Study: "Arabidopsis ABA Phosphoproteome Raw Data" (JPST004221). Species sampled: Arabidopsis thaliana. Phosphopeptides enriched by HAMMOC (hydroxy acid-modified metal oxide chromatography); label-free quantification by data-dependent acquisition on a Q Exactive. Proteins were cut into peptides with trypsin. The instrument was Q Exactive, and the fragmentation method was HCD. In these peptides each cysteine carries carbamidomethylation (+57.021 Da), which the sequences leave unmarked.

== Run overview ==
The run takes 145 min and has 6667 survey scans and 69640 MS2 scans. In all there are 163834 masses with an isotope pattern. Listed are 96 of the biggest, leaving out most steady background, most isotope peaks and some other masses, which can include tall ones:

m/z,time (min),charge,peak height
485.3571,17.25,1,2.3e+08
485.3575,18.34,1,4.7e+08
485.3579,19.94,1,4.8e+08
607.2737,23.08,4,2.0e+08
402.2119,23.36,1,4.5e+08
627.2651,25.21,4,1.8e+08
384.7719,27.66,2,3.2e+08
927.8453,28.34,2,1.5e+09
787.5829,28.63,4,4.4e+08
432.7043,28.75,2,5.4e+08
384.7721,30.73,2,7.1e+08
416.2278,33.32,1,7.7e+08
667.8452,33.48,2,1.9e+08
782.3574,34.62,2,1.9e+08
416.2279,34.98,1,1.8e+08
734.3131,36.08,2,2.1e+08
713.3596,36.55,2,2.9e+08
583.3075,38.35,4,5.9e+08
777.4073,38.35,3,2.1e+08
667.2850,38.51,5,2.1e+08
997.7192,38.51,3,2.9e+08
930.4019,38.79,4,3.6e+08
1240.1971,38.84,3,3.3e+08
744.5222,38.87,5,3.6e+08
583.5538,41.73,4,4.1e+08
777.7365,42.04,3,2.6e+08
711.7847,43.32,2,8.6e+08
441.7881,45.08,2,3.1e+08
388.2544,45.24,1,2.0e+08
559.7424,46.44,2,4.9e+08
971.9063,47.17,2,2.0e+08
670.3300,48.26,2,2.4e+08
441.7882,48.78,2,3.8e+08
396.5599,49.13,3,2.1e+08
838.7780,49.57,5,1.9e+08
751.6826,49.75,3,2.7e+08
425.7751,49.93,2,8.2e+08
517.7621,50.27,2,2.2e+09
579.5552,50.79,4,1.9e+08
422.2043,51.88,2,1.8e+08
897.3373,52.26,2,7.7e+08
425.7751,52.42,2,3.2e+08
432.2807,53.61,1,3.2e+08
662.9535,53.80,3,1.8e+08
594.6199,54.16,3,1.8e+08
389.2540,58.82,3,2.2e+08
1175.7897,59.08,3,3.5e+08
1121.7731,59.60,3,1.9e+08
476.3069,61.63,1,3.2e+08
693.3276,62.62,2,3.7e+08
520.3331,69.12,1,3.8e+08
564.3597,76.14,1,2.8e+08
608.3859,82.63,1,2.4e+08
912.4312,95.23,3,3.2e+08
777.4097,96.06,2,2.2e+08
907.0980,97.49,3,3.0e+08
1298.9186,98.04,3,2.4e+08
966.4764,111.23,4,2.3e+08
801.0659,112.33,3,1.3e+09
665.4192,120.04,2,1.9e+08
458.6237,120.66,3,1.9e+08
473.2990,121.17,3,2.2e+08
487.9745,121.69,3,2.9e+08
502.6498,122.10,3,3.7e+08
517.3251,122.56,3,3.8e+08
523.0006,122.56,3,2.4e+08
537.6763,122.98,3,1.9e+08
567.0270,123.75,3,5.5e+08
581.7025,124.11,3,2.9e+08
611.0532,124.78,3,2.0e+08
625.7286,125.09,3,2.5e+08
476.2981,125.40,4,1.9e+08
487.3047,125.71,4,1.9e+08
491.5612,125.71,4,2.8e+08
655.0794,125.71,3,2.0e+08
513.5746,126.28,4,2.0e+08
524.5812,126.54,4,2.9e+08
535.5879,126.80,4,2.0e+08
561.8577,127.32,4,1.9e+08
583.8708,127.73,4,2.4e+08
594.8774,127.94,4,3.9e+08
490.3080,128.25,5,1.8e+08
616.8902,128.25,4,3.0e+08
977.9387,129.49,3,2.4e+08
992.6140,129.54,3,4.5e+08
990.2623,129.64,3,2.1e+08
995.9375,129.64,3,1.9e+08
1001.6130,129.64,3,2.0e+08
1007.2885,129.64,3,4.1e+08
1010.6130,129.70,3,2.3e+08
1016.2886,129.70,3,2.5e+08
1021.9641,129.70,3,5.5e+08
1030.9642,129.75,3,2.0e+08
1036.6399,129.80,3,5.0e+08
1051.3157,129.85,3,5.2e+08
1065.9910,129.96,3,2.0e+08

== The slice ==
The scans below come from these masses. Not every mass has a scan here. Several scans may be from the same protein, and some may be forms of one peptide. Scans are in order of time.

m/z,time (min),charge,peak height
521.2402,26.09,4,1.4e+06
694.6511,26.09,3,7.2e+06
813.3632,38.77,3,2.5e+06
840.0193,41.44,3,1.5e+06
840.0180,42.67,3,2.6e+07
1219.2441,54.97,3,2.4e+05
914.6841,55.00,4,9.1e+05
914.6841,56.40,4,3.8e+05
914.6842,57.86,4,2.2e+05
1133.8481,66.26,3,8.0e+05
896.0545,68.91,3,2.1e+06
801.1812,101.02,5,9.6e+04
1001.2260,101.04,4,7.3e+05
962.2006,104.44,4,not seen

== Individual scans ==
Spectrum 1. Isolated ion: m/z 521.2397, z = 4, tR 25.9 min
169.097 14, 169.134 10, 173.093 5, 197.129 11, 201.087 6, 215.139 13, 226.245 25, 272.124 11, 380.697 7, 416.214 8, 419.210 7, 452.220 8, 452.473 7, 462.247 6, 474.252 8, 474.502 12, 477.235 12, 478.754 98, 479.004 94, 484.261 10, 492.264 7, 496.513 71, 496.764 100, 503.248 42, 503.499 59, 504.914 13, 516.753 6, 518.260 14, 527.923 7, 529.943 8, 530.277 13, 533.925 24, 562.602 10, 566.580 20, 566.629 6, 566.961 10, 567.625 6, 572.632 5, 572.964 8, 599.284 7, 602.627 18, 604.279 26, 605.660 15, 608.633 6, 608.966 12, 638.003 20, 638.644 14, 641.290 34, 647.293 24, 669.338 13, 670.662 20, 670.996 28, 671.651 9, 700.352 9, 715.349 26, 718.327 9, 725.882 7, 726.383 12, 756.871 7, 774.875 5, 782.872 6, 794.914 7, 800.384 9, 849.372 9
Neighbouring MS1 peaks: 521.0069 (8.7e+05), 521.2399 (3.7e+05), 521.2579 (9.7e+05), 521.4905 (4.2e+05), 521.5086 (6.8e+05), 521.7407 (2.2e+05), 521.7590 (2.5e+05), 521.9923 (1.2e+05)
ID: AAEIST(+79.97)PERTDAPKDESGK [80%]; alternatively AAEIS(+79.97)TPERTDAPKDESGK [10%]
The peaks do not settle the modification site.
Fragment annotation (top candidate): b(3) = 272.124, y(7)²⁺ = 380.697, y(8)²⁺ = 416.214, y(13)³⁺ = 477.235, y(15)³⁺ = 566.580, y(16)³⁺ = 604.279, y(17)³⁺ = 647.293, y(13)²⁺ = 715.349, y(14)-H3PO4²⁺ = 756.871, y(15)-H3PO4²⁺ = 800.384, y(15)²⁺ = 849.372

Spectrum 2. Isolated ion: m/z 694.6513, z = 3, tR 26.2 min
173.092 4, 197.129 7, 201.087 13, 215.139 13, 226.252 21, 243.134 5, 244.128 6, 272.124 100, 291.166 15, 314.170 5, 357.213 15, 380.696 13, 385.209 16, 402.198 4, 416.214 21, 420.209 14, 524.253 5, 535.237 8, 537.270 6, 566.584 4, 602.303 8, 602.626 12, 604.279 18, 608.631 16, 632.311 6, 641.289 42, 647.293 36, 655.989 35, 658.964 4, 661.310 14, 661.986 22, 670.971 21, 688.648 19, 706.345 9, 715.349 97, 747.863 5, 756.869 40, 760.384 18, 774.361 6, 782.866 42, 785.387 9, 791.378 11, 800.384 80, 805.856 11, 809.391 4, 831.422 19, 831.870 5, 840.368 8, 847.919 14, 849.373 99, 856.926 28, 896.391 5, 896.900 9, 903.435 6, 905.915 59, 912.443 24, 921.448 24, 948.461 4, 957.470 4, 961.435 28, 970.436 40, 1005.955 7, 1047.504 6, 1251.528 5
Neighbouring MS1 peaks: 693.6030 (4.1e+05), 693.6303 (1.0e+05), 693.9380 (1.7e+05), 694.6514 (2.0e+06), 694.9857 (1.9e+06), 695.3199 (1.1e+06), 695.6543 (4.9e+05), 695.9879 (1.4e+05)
ID: AAEIST(+79.97)PERTDAPKDESGK [99%]
Fragment annotation: int. AE-CO = 173.092, int. AE = 201.087, int. EI-CO = 215.139, int. EI = 243.134, a(3) = 244.128, b(3) = 272.124, y(3) = 291.166, int. AEI = 314.170, a(4) = 357.213, y(7)²⁺ = 380.696, b(4) = 385.209, y(4)-H2O = 402.198, y(8)²⁺ = 416.214, y(4) = 420.209, y(10)²⁺ = 524.253, y(5) = 535.237, y(11)²⁺ = 602.303, y(16)³⁺ = 604.279, y(17)³⁺ = 647.293, precursor-H3PO4³⁺ = 661.986, y(18)³⁺ = 670.971, precursor-H2O³⁺ = 688.648, y(13)-H2O²⁺ = 706.345, y(13)²⁺ = 715.349, y(14)-H3PO4²⁺ = 756.869, y(7) = 760.384, b(14)²⁺ = 774.361, y(15)-H3PO4²⁺ = 800.384, y(14)²⁺ = 805.856, y(8) = 831.422, b(15)²⁺ = 831.870, y(15)-H2O²⁺ = 840.368, y(15)²⁺ = 849.373, y(16)-H3PO4²⁺ = 856.926, b(16)²⁺ = 896.391, y(16)²⁺ = 905.915, y(17)-H3PO4²⁺ = 921.448, y(17)-H2O²⁺ = 961.435, y(17)²⁺ = 970.436, y(18)²⁺ = 1005.955, y(10) = 1047.504, b(11) = 1251.528

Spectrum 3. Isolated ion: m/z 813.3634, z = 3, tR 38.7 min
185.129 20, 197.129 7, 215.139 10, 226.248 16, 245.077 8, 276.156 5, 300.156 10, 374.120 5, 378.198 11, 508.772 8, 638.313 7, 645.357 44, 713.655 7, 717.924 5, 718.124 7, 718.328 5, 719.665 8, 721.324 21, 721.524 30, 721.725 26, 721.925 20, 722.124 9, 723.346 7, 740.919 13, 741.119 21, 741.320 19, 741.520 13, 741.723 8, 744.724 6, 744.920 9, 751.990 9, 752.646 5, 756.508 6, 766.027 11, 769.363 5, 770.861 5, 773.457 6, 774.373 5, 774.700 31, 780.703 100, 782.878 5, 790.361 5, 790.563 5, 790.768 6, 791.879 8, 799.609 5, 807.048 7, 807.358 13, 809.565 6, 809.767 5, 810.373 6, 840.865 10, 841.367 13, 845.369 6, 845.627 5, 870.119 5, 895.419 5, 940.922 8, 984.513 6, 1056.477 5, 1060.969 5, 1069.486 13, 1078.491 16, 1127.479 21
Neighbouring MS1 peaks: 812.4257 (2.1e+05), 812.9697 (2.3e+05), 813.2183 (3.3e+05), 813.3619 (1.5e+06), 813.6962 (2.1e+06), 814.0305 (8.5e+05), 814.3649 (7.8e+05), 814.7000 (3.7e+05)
ID: AIDEESLHTS(+79.97)SGDNEKPAVSSGK [50%]; alternatively AIDEESLHT(+79.97)SSGDNEKPAVSSGK [30%]; alternatively AIDEESLHTSS(+79.97)GDNEKPAVSSGK [5%]
The peaks do not settle the modification site.
Fragment annotation (top candidate): b(2) = 185.129, b(3) = 300.156, int. DEE = 374.120, y(4) = 378.198, y(10)²⁺ = 508.772, y(13)²⁺ = 638.313, y(7) = 645.357, y(15)-H3PO4²⁺ = 723.346, y(21)³⁺ = 751.990, y(8) = 773.457, precursor-H3PO4³⁺ = 780.703, y(16)-H3PO4²⁺ = 791.879, precursor-H2O³⁺ = 807.358, y(16)²⁺ = 840.865, y(16)²⁺ isotope = 841.367, b(8) = 895.419, y(18)²⁺ = 940.922, y(20)-H2O²⁺ = 1060.969, y(21)-H3PO4²⁺ = 1078.491, y(21)²⁺ = 1127.479

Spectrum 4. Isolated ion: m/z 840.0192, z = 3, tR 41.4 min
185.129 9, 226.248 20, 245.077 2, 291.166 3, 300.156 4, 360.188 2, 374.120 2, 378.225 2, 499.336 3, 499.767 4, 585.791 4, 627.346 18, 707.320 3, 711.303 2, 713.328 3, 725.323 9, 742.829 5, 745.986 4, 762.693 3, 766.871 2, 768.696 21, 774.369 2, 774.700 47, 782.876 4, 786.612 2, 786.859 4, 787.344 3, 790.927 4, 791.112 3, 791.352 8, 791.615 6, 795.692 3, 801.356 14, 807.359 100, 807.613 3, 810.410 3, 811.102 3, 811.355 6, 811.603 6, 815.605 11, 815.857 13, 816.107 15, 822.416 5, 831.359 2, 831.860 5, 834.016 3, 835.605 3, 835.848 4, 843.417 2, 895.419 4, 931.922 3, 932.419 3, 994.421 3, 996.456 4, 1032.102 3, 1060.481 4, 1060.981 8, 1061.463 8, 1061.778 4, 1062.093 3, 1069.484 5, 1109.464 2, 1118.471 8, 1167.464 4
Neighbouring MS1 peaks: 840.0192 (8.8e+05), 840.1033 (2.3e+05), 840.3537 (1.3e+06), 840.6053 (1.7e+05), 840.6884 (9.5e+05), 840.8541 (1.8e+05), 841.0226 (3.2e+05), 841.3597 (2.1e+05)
ID: AIDEESLHTSS(+79.97)GDNEKPAVS(+79.97)SGK [35%]; alternatively AIDEESLHTS(+79.97)SGDNEKPAVS(+79.97)SGK [35%]; alternatively AIDEESLHT(+79.97)SSGDNEKPAVS(+79.97)SGK [15%]; alternatively AIDEESLHTSS(+79.97)GDNEKPAVSS(+79.97)GK [5%]
The peaks do not settle the modification site.
Fragment annotation (top candidate): b(2) = 185.129, int. DE = 245.077, y(3) = 291.166, b(3) = 300.156, y(4)-H3PO4 = 360.188, int. DEE = 374.120, y(8)-H3PO4²⁺ = 378.225, y(10)-H3PO4²⁺ = 499.767, y(12)-H3PO4²⁺ = 585.791, y(7)-H3PO4 = 627.346, y(7) = 725.323, precursor-H3PO4³⁺ = 807.359, y(16)-H3PO4²⁺ = 831.860, precursor-H2O³⁺ = 834.016, b(8) = 895.419, y(18)-H3PO4²⁺ = 931.922, b(18)-H3PO4²⁺ = 932.419, b(9) = 996.456, y(21)-H3PO4²⁺ = 1118.471, y(21)²⁺ = 1167.464

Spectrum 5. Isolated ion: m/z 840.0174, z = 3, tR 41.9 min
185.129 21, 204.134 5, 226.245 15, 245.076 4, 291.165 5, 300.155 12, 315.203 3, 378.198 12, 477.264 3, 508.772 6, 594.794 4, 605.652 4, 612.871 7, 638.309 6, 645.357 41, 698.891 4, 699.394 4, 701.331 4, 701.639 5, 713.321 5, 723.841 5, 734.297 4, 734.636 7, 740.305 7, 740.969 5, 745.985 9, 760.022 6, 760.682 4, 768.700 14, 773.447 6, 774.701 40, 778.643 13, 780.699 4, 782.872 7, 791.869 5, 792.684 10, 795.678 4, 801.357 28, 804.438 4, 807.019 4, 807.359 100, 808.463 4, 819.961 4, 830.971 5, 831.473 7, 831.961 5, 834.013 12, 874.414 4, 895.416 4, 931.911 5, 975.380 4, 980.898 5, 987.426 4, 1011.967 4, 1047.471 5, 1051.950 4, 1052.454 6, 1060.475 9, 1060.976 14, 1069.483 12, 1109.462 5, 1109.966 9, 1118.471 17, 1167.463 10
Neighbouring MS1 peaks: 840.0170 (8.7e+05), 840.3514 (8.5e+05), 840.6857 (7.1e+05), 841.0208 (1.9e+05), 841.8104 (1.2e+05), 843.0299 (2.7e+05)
ID: AIDEES(+79.97)LHTS(+79.97)SGDNEKPAVSSGK [50%]; alternatively AIDEES(+79.97)LHT(+79.97)SSGDNEKPAVSSGK [25%]; alternatively AIDEES(+79.97)LHTSS(+79.97)GDNEKPAVSSGK [10%]; alternatively AIDEESLHT(+79.97)S(+79.97)SGDNEKPAVSSGK [5%]
The peaks do not settle the modification site.
Fragment annotation (top candidate): b(2) = 185.129, y(2) = 204.134, int. DE = 245.076, y(3) = 291.165, b(3) = 300.155, y(4) = 378.198, y(5) = 477.264, y(10)²⁺ = 508.772, y(12)²⁺ = 594.794, y(13)²⁺ = 638.309, y(7) = 645.357, y(20)³⁺ = 740.305, y(8) = 773.447, y(21)³⁺ = 778.643, y(16)-H3PO4²⁺ = 791.869, precursor-H3PO4³⁺ = 807.359, precursor-H2O³⁺ = 834.013, y(18)-H3PO4²⁺ = 931.911, b(8) = 975.380, y(18)²⁺ = 980.898, y(21)-H3PO4²⁺ = 1118.471, y(21)²⁺ = 1167.463

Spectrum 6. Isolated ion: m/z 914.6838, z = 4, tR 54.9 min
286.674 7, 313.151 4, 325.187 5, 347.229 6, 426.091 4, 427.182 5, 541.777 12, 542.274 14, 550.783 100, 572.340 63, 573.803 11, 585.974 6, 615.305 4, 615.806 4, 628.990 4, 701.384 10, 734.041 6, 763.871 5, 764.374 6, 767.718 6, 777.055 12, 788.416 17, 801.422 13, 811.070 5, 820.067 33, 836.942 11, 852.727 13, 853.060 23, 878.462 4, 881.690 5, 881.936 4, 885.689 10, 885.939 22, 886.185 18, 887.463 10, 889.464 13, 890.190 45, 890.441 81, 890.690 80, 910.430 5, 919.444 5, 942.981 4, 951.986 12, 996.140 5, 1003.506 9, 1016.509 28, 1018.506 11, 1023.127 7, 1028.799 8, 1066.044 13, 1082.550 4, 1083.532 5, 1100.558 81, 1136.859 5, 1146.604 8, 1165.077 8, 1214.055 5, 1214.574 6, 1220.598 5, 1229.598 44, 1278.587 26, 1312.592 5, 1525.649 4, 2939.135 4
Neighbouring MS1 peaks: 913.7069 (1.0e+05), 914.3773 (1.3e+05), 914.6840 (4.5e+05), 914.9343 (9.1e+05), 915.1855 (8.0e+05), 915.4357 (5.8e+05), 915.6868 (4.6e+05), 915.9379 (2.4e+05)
ID: KKESSTEEVKPSASIATEEVS(+79.97)EEPNTSEPQVTK [99%]
Fragment annotation: y(5)²⁺ = 286.674, int. PNT = 313.151, int. PQV = 325.187, y(3) = 347.229, int. S(+79.97)EE = 426.091, y(10)-H2O²⁺ = 541.777, y(10)-NH3²⁺ = 542.274, y(10)²⁺ = 550.783, y(5) = 572.340, b(10)²⁺ = 573.803, y(11)²⁺ = 615.305, y(11)²⁺ isotope = 615.806, y(6) = 701.384, y(14)-H3PO4²⁺ = 763.871, y(14)-H3PO4²⁺ isotope = 764.374, y(7) = 788.416, b(15)²⁺ = 801.422, b(16)²⁺ = 836.942, b(23)³⁺ = 852.727, b(23)³⁺ isotope = 853.060, b(17)-H2O²⁺ = 878.462, b(17)²⁺ = 887.463, y(8) = 889.464, precursor-H3PO4⁴⁺ = 890.190, precursor-H3PO4⁴⁺ isotope = 890.441, precursor-H3PO4⁴⁺ 2nd isotope = 890.690, precursor-NH3⁴⁺ = 910.430, b(8) = 919.444, b(18)-H2O²⁺ = 942.981, b(18)²⁺ = 951.986, y(9) = 1003.506, b(19)²⁺ = 1016.509, b(9) = 1018.506, b(28)³⁺ = 1028.799, b(20)²⁺ = 1066.044, y(10)-H2O = 1082.550, y(10)-NH3 = 1083.532, y(10) = 1100.558, b(31)³⁺ = 1136.859, b(10) = 1146.604, b(22)-H3PO4²⁺ = 1165.077, b(22)²⁺ = 1214.055, y(11) = 1229.598, b(23)²⁺ = 1278.587, y(13) = 1525.649

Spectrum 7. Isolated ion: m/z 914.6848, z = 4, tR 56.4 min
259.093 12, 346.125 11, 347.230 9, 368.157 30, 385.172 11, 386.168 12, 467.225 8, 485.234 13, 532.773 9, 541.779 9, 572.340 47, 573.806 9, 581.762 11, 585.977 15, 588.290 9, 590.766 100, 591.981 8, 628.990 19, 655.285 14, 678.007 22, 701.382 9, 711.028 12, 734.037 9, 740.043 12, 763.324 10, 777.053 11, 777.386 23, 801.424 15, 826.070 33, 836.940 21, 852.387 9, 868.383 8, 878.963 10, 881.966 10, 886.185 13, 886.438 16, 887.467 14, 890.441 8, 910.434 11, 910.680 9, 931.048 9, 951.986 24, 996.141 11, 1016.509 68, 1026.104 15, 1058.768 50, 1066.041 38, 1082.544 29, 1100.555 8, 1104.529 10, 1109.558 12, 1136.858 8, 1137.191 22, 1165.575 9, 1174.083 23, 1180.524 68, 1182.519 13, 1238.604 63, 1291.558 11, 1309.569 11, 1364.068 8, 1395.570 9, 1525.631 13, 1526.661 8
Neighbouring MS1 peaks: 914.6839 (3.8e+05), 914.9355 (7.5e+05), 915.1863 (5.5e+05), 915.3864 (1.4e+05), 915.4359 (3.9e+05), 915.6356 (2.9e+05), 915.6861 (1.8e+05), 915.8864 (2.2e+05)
Same precursor as scan 6. A modification may sit on another residue here, which would move the fragments between the two sites. The peaks in common include scan 6's b(18)²⁺, b(19)²⁺, b(20)²⁺, b(31)³⁺, y(3), y(5), y(6) and y(13).
ID: KKESSTEEVKPSASIATEEVSEEPNTS(+79.97)EPQVTK [85%]; alternatively other [15%]
Fragment annotation: int. EE = 259.093, int. SEE = 346.125, y(3) = 347.230, y(10)-H3PO4²⁺ = 541.779, y(5) = 572.340, b(10)²⁺ = 573.806, y(10)-H2O²⁺ = 581.762, y(10)²⁺ = 590.766, b(17)³⁺ = 591.981, y(11)²⁺ = 655.285, b(19)³⁺ = 678.007, y(6) = 701.382, b(20)³⁺ = 711.028, b(21)³⁺ = 740.043, y(13)²⁺ = 763.324, b(15)²⁺ = 801.424, b(23)³⁺ = 826.070, b(16)²⁺ = 836.940, y(7) = 868.383, b(17)²⁺ = 887.467, precursor-NH3⁴⁺ = 910.434, precursor-NH3⁴⁺ isotope = 910.680, b(18)²⁺ = 951.986, b(19)²⁺ = 1016.509, b(20)²⁺ = 1066.041, y(10)-H3PO4 = 1082.544, b(21)-H2O²⁺ = 1100.555, b(21)²⁺ = 1109.558, b(31)³⁺ = 1136.858, b(31)³⁺ isotope = 1137.191, b(22)-NH3²⁺ = 1165.575, b(22)²⁺ = 1174.083, y(10) = 1180.524, b(23)²⁺ = 1238.604, y(11)-H2O = 1291.558, y(11) = 1309.569, y(13) = 1525.631

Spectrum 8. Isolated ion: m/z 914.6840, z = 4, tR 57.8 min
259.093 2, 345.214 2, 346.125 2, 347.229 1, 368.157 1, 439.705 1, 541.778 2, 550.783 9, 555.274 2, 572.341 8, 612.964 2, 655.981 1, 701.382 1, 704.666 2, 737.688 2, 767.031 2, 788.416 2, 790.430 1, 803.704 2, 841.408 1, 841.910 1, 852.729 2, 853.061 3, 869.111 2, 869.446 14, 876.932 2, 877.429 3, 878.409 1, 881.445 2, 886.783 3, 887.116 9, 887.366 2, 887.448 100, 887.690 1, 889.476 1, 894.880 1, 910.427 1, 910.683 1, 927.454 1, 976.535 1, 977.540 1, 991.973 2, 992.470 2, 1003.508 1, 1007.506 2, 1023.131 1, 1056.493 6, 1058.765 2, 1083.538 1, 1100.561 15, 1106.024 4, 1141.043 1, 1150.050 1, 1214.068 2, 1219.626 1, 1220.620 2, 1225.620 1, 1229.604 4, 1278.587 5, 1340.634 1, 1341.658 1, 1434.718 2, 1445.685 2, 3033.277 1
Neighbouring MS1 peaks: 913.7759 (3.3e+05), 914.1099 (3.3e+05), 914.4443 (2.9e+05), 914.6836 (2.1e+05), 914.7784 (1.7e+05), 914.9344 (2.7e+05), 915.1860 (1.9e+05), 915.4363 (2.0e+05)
ID: KKESSTEEVKPS(+79.97)ASIATEEVSEEPNTSEPQVTK [25%]; alternatively KKES(+79.97)STEEVKPSASIATEEVSEEPNTSEPQVTK [20%]; alternatively KKESS(+79.97)TEEVKPSASIATEEVSEEPNTSEPQVTK [20%]; alternatively KKESSTEEVKPSAS(+79.97)IATEEVSEEPNTSEPQVTK [20%]; alternatively other [15%]
The peaks do not settle the modification site.
Fragment annotation (top candidate): int. SEE = 346.125, y(3) = 347.229, y(10)-H2O²⁺ = 541.778, y(10)²⁺ = 550.783, y(5) = 572.341, y(6) = 701.382, b(19)³⁺ = 704.666, b(20)³⁺ = 737.688, y(7) = 788.416, b(15)²⁺ = 841.408, b(15)²⁺ isotope = 841.910, b(23)³⁺ = 852.729, b(23)³⁺ isotope = 853.061, b(16)²⁺ = 876.932, b(16)²⁺ isotope = 877.429, precursor-NH3⁴⁺ = 910.427, precursor-NH3⁴⁺ isotope = 910.683, b(17)²⁺ = 927.454, b(18)²⁺ = 991.973, b(18)²⁺ isotope = 992.470, y(9) = 1003.508, b(19)-H3PO4²⁺ = 1007.506, b(19)²⁺ = 1056.493, y(10)-NH3 = 1083.538, y(10) = 1100.561, b(20)²⁺ = 1106.024, b(21)-NH3²⁺ = 1141.043, b(22)²⁺ = 1214.068, y(11) = 1229.604, b(23)²⁺ = 1278.587, y(12)-H2O = 1340.634, y(13) = 1445.685

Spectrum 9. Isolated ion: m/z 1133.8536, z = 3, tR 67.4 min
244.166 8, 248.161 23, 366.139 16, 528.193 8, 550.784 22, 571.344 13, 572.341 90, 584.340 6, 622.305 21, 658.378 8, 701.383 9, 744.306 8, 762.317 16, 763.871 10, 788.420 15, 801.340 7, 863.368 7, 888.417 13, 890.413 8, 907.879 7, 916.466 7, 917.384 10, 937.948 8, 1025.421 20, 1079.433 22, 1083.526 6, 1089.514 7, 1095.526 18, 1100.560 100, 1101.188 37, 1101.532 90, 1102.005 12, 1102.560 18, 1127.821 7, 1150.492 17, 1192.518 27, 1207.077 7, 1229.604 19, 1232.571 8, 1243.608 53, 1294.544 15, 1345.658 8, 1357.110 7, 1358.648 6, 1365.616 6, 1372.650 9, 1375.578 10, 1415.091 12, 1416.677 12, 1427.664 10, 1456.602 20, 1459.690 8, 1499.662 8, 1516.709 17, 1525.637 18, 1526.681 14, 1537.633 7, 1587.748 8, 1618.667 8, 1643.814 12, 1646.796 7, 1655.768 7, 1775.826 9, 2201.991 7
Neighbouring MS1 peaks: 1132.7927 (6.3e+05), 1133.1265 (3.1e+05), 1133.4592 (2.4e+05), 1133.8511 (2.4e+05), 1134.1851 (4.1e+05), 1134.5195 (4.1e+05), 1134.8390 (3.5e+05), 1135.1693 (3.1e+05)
Relative to scan 6, the neutral mass is about 256.17 Da lighter. Shared peaks include scan 6's y(5), y(6), y(7), y(10), y(10)²⁺, y(11) and y(13). Moved by the same mass, divided by the ion's charge: that scan's b(19)²⁺ to 888.417 (b(17)²⁺ here), b(20)²⁺ to 937.948 (b(18)²⁺ here), b(23)²⁺ to 1150.492 (b(21)²⁺ here).
ID: ESSTEEVKPSASIATEEVS(+79.97)EEPNTSEPQVTK [90%]
Fragment annotation: y(2) = 248.161, y(10)²⁺ = 550.784, y(5) = 572.341, y(6) = 701.383, b(7)-H2O = 744.306, b(7) = 762.317, y(14)-H3PO4²⁺ = 763.871, y(7) = 788.420, b(17)²⁺ = 888.417, b(8) = 890.413, b(18)²⁺ = 937.948, y(10)-NH3 = 1083.526, y(10) = 1100.560, precursor-H3PO4³⁺ = 1101.188, precursor-H3PO4³⁺ isotope = 1101.532, b(21)²⁺ = 1150.492, y(11) = 1229.604, b(12) = 1232.571, b(13) = 1345.658, y(12) = 1358.648, b(26)-H3PO4²⁺ = 1365.616, b(14) = 1416.677, y(13)-H3PO4 = 1427.664, y(13) = 1525.637, b(16) = 1646.796, y(15)-H3PO4 = 1655.768, b(17) = 1775.826, b(21)-H3PO4 = 2201.991
Further peaks fit a co-eluting peptide: ESQEQQANNNADAVDEAAGSEPTEEESPIDVK [z=3] - y(5) = 571.344, y(6) = 658.378, b(7) = 801.340, y(8) = 916.466, y(11) = 1243.608, y(12) = 1372.650, y(13) = 1459.690, y(14) = 1516.709, y(15) = 1587.748

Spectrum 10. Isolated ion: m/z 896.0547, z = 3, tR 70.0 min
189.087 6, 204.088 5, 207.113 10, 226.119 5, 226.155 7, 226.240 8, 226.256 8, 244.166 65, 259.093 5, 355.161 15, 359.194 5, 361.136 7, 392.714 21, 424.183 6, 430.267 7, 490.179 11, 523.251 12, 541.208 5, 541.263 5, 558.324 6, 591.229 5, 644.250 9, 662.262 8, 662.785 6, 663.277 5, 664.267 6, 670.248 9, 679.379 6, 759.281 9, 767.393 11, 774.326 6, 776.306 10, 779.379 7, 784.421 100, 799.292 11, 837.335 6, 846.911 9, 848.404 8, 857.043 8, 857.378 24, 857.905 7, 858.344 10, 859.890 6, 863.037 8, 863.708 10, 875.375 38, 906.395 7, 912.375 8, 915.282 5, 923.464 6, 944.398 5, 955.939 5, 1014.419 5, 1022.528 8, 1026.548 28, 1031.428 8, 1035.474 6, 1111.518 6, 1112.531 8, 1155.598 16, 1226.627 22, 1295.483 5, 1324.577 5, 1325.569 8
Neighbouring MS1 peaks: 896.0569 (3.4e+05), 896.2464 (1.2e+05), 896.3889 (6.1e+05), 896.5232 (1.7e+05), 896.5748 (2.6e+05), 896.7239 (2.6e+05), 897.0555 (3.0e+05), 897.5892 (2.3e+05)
ID: TSGDETANVSS(+79.97)PSM(+15.99)AEELPEQSVPK [85%]; alternatively TSGDETANVS(+79.97)SPSM(+15.99)AEELPEQSVPK [10%]
The peaks do not settle the modification site.
Fragment annotation (top candidate): b(2) = 189.087, y(2)-H2O = 226.155, y(2) = 244.166, int. EE = 259.093, int. PEQ = 355.161, b(4) = 361.136, y(7)²⁺ = 392.714, y(4) = 430.267, b(5) = 490.179, int. PEQSV = 541.263, y(5) = 558.324, b(6) = 591.229, b(7)-H2O = 644.250, b(7) = 662.262, b(8)-NH3 = 759.281, y(7)-NH3 = 767.393, b(8) = 776.306, y(14)²⁺ = 779.379, y(7) = 784.421, b(9)-NH3 = 858.344, b(9) = 875.375, y(16)²⁺ = 906.395, b(10)-H2O = 944.398, y(9) = 1026.548, b(11)-H3PO4 = 1031.428, y(10) = 1155.598, y(11) = 1226.627, b(13)-H2O = 1295.483

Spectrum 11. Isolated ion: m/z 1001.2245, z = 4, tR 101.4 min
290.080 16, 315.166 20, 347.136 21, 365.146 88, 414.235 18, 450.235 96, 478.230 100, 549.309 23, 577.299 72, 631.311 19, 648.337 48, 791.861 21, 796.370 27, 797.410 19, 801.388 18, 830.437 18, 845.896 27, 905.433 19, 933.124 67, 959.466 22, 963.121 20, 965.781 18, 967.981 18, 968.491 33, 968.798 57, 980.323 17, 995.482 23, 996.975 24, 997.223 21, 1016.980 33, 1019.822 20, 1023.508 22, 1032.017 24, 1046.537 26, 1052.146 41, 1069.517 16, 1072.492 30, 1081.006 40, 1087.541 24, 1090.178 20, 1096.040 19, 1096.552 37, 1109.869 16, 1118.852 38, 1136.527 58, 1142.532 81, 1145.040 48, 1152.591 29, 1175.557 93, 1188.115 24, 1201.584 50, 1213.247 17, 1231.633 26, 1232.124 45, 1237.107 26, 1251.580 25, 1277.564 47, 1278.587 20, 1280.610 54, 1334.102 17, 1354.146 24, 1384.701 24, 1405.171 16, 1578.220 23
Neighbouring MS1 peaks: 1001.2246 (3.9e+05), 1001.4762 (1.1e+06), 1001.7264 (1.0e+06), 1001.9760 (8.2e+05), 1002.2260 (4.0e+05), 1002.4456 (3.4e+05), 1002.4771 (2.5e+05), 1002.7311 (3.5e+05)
ID: YSNIVASICEGTFSALQQDQVVANEKEDS(+79.97)QGHIKR [90%]
Fragment annotation: int. CE = 290.080, int. SNI = 315.166, b(3)-H2O = 347.136, b(3) = 365.146, int. SNIV = 414.235, a(4) = 450.235, b(4) = 478.230, b(5) = 577.299, b(6)-NH3 = 631.311, b(6) = 648.337, y(13)²⁺ = 796.370, y(20)³⁺ = 801.388, b(8)-H2O = 830.437, y(14)²⁺ = 845.896, y(7) = 905.433, y(16)²⁺ = 959.466, y(17)-H3PO4²⁺ = 967.981, y(17)-H3PO4²⁺ isotope = 968.491, precursor-NH3⁴⁺ = 996.975, precursor-NH3⁴⁺ isotope = 997.223, y(17)²⁺ = 1016.980, y(18)-H3PO4²⁺ = 1032.017, y(27)³⁺ = 1052.146, y(18)-NH3²⁺ = 1072.492, y(18)²⁺ = 1081.006, y(19)-H3PO4²⁺ = 1096.040, y(29)³⁺ = 1118.852, y(19)-NH3²⁺ = 1136.527, y(30)³⁺ = 1142.532, y(19)²⁺ = 1145.040, y(20)-H3PO4²⁺ = 1152.591, y(31)³⁺ = 1175.557, y(21)-H3PO4²⁺ = 1188.115, y(20)²⁺ = 1201.584, y(32)³⁺ = 1213.247, y(22)-H3PO4²⁺ = 1231.633, y(22)-H3PO4²⁺ isotope = 1232.124, y(21)²⁺ = 1237.107, y(22)²⁺ = 1280.610, y(23)²⁺ = 1354.146

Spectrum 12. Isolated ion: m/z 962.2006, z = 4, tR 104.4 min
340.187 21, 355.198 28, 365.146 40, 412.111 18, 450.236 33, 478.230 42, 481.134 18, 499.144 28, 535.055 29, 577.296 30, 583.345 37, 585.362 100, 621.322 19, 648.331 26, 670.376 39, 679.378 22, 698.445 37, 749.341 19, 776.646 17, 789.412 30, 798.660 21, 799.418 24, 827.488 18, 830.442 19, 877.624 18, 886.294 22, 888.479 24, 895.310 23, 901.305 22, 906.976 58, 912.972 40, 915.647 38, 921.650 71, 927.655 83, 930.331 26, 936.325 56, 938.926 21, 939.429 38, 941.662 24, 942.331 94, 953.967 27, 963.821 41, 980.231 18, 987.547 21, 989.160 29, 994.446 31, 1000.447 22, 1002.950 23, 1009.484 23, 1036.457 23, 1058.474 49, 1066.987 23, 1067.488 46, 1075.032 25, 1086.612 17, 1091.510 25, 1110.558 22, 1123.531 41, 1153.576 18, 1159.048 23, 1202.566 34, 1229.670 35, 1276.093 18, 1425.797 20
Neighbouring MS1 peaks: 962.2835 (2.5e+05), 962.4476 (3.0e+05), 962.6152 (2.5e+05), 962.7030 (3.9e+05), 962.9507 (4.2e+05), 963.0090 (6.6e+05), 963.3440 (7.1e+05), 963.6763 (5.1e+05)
Against scan 11, the neutral mass is about 156.10 Da lighter. The peaks in common include that scan's b(3), b(4), b(5) and b(6). Moved by the same mass, divided by the ion's charge: that scan's y(7) to 749.341 (y(6) here), y(17)²⁺ to 938.926 (y(16)²⁺ here), y(18)²⁺ to 1002.950 (y(17)²⁺ here), y(19)²⁺ to 1066.987 (y(18)²⁺ here), y(20)²⁺ to 1123.531 (y(19)²⁺ here).
ID: YSNIVASICEGTFSALQQDQVVANEKEDS(+79.97)QGHIK [90%]
Fragment annotation: b(3) = 365.146, a(4) = 450.236, b(4) = 478.230, b(5) = 577.296, b(6) = 648.331, y(6) = 749.341, b(8)-H2O = 830.442, y(16)²⁺ = 938.926, y(16)²⁺ isotope = 939.429, y(17)-H3PO4²⁺ = 953.967, y(17)-NH3²⁺ = 994.446, y(17)²⁺ = 1002.950, y(18)-NH3²⁺ = 1058.474, y(18)²⁺ = 1066.987, y(18)²⁺ isotope = 1067.488, y(19)²⁺ = 1123.531, y(21)-H3PO4²⁺ = 1153.576, y(20)²⁺ = 1159.048, y(21)²⁺ = 1202.566, y(22)²⁺ = 1276.093

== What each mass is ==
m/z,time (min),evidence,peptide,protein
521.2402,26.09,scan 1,AAEIST(+79.97)PERTDAPKDESGK (site uncertain),PDS5C
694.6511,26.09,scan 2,AAEIST(+79.97)PERTDAPKDESGK,PDS5C
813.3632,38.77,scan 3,AIDEESLHTS(+79.97)SGDNEKPAVSSGK (site uncertain),PDS5C
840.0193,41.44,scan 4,AIDEESLHTSS(+79.97)GDNEKPAVS(+79.97)SGK (site uncertain),PDS5C
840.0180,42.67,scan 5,AIDEES(+79.97)LHTS(+79.97)SGDNEKPAVSSGK (site uncertain),PDS5C
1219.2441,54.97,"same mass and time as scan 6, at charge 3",KKESSTEEVKPSASIATEEVS(+79.97)EEPNTSEPQVTK,PDS5C
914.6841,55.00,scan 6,KKESSTEEVKPSASIATEEVS(+79.97)EEPNTSEPQVTK,PDS5C
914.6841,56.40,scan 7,KKESSTEEVKPSASIATEEVSEEPNTS(+79.97)EPQVTK,PDS5C
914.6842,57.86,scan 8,KKESSTEEVKPS(+79.97)ASIATEEVSEEPNTSEPQVTK (only a guess),"PDS5C, if the peptide is right"
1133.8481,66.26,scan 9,ESSTEEVKPSASIATEEVS(+79.97)EEPNTSEPQVTK,PDS5C
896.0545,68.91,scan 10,TSGDETANVSS(+79.97)PSM(+15.99)AEELPEQSVPK (site uncertain),PDS5C
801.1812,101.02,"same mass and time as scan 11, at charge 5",YSNIVASICEGTFSALQQDQVVANEKEDS(+79.97)QGHIKR,PDS5C
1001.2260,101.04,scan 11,YSNIVASICEGTFSALQQDQVVANEKEDS(+79.97)QGHIKR,PDS5C
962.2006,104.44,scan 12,YSNIVASICEGTFSALQQDQVVANEKEDS(+79.97)QGHIK,PDS5C

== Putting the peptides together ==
- Scans 1, 2, 3, 4, 5, 6, 7, 9, 10, 11 and 12: 7 peptides of Sister chromatid cohesion protein PDS5 homolog C (PDS5C, Q8GUP3). These scans cover residues 243-277, 284-302, 426-450, 457-489 and 549-571 of its 873 residues. Scan 8 may belong here too.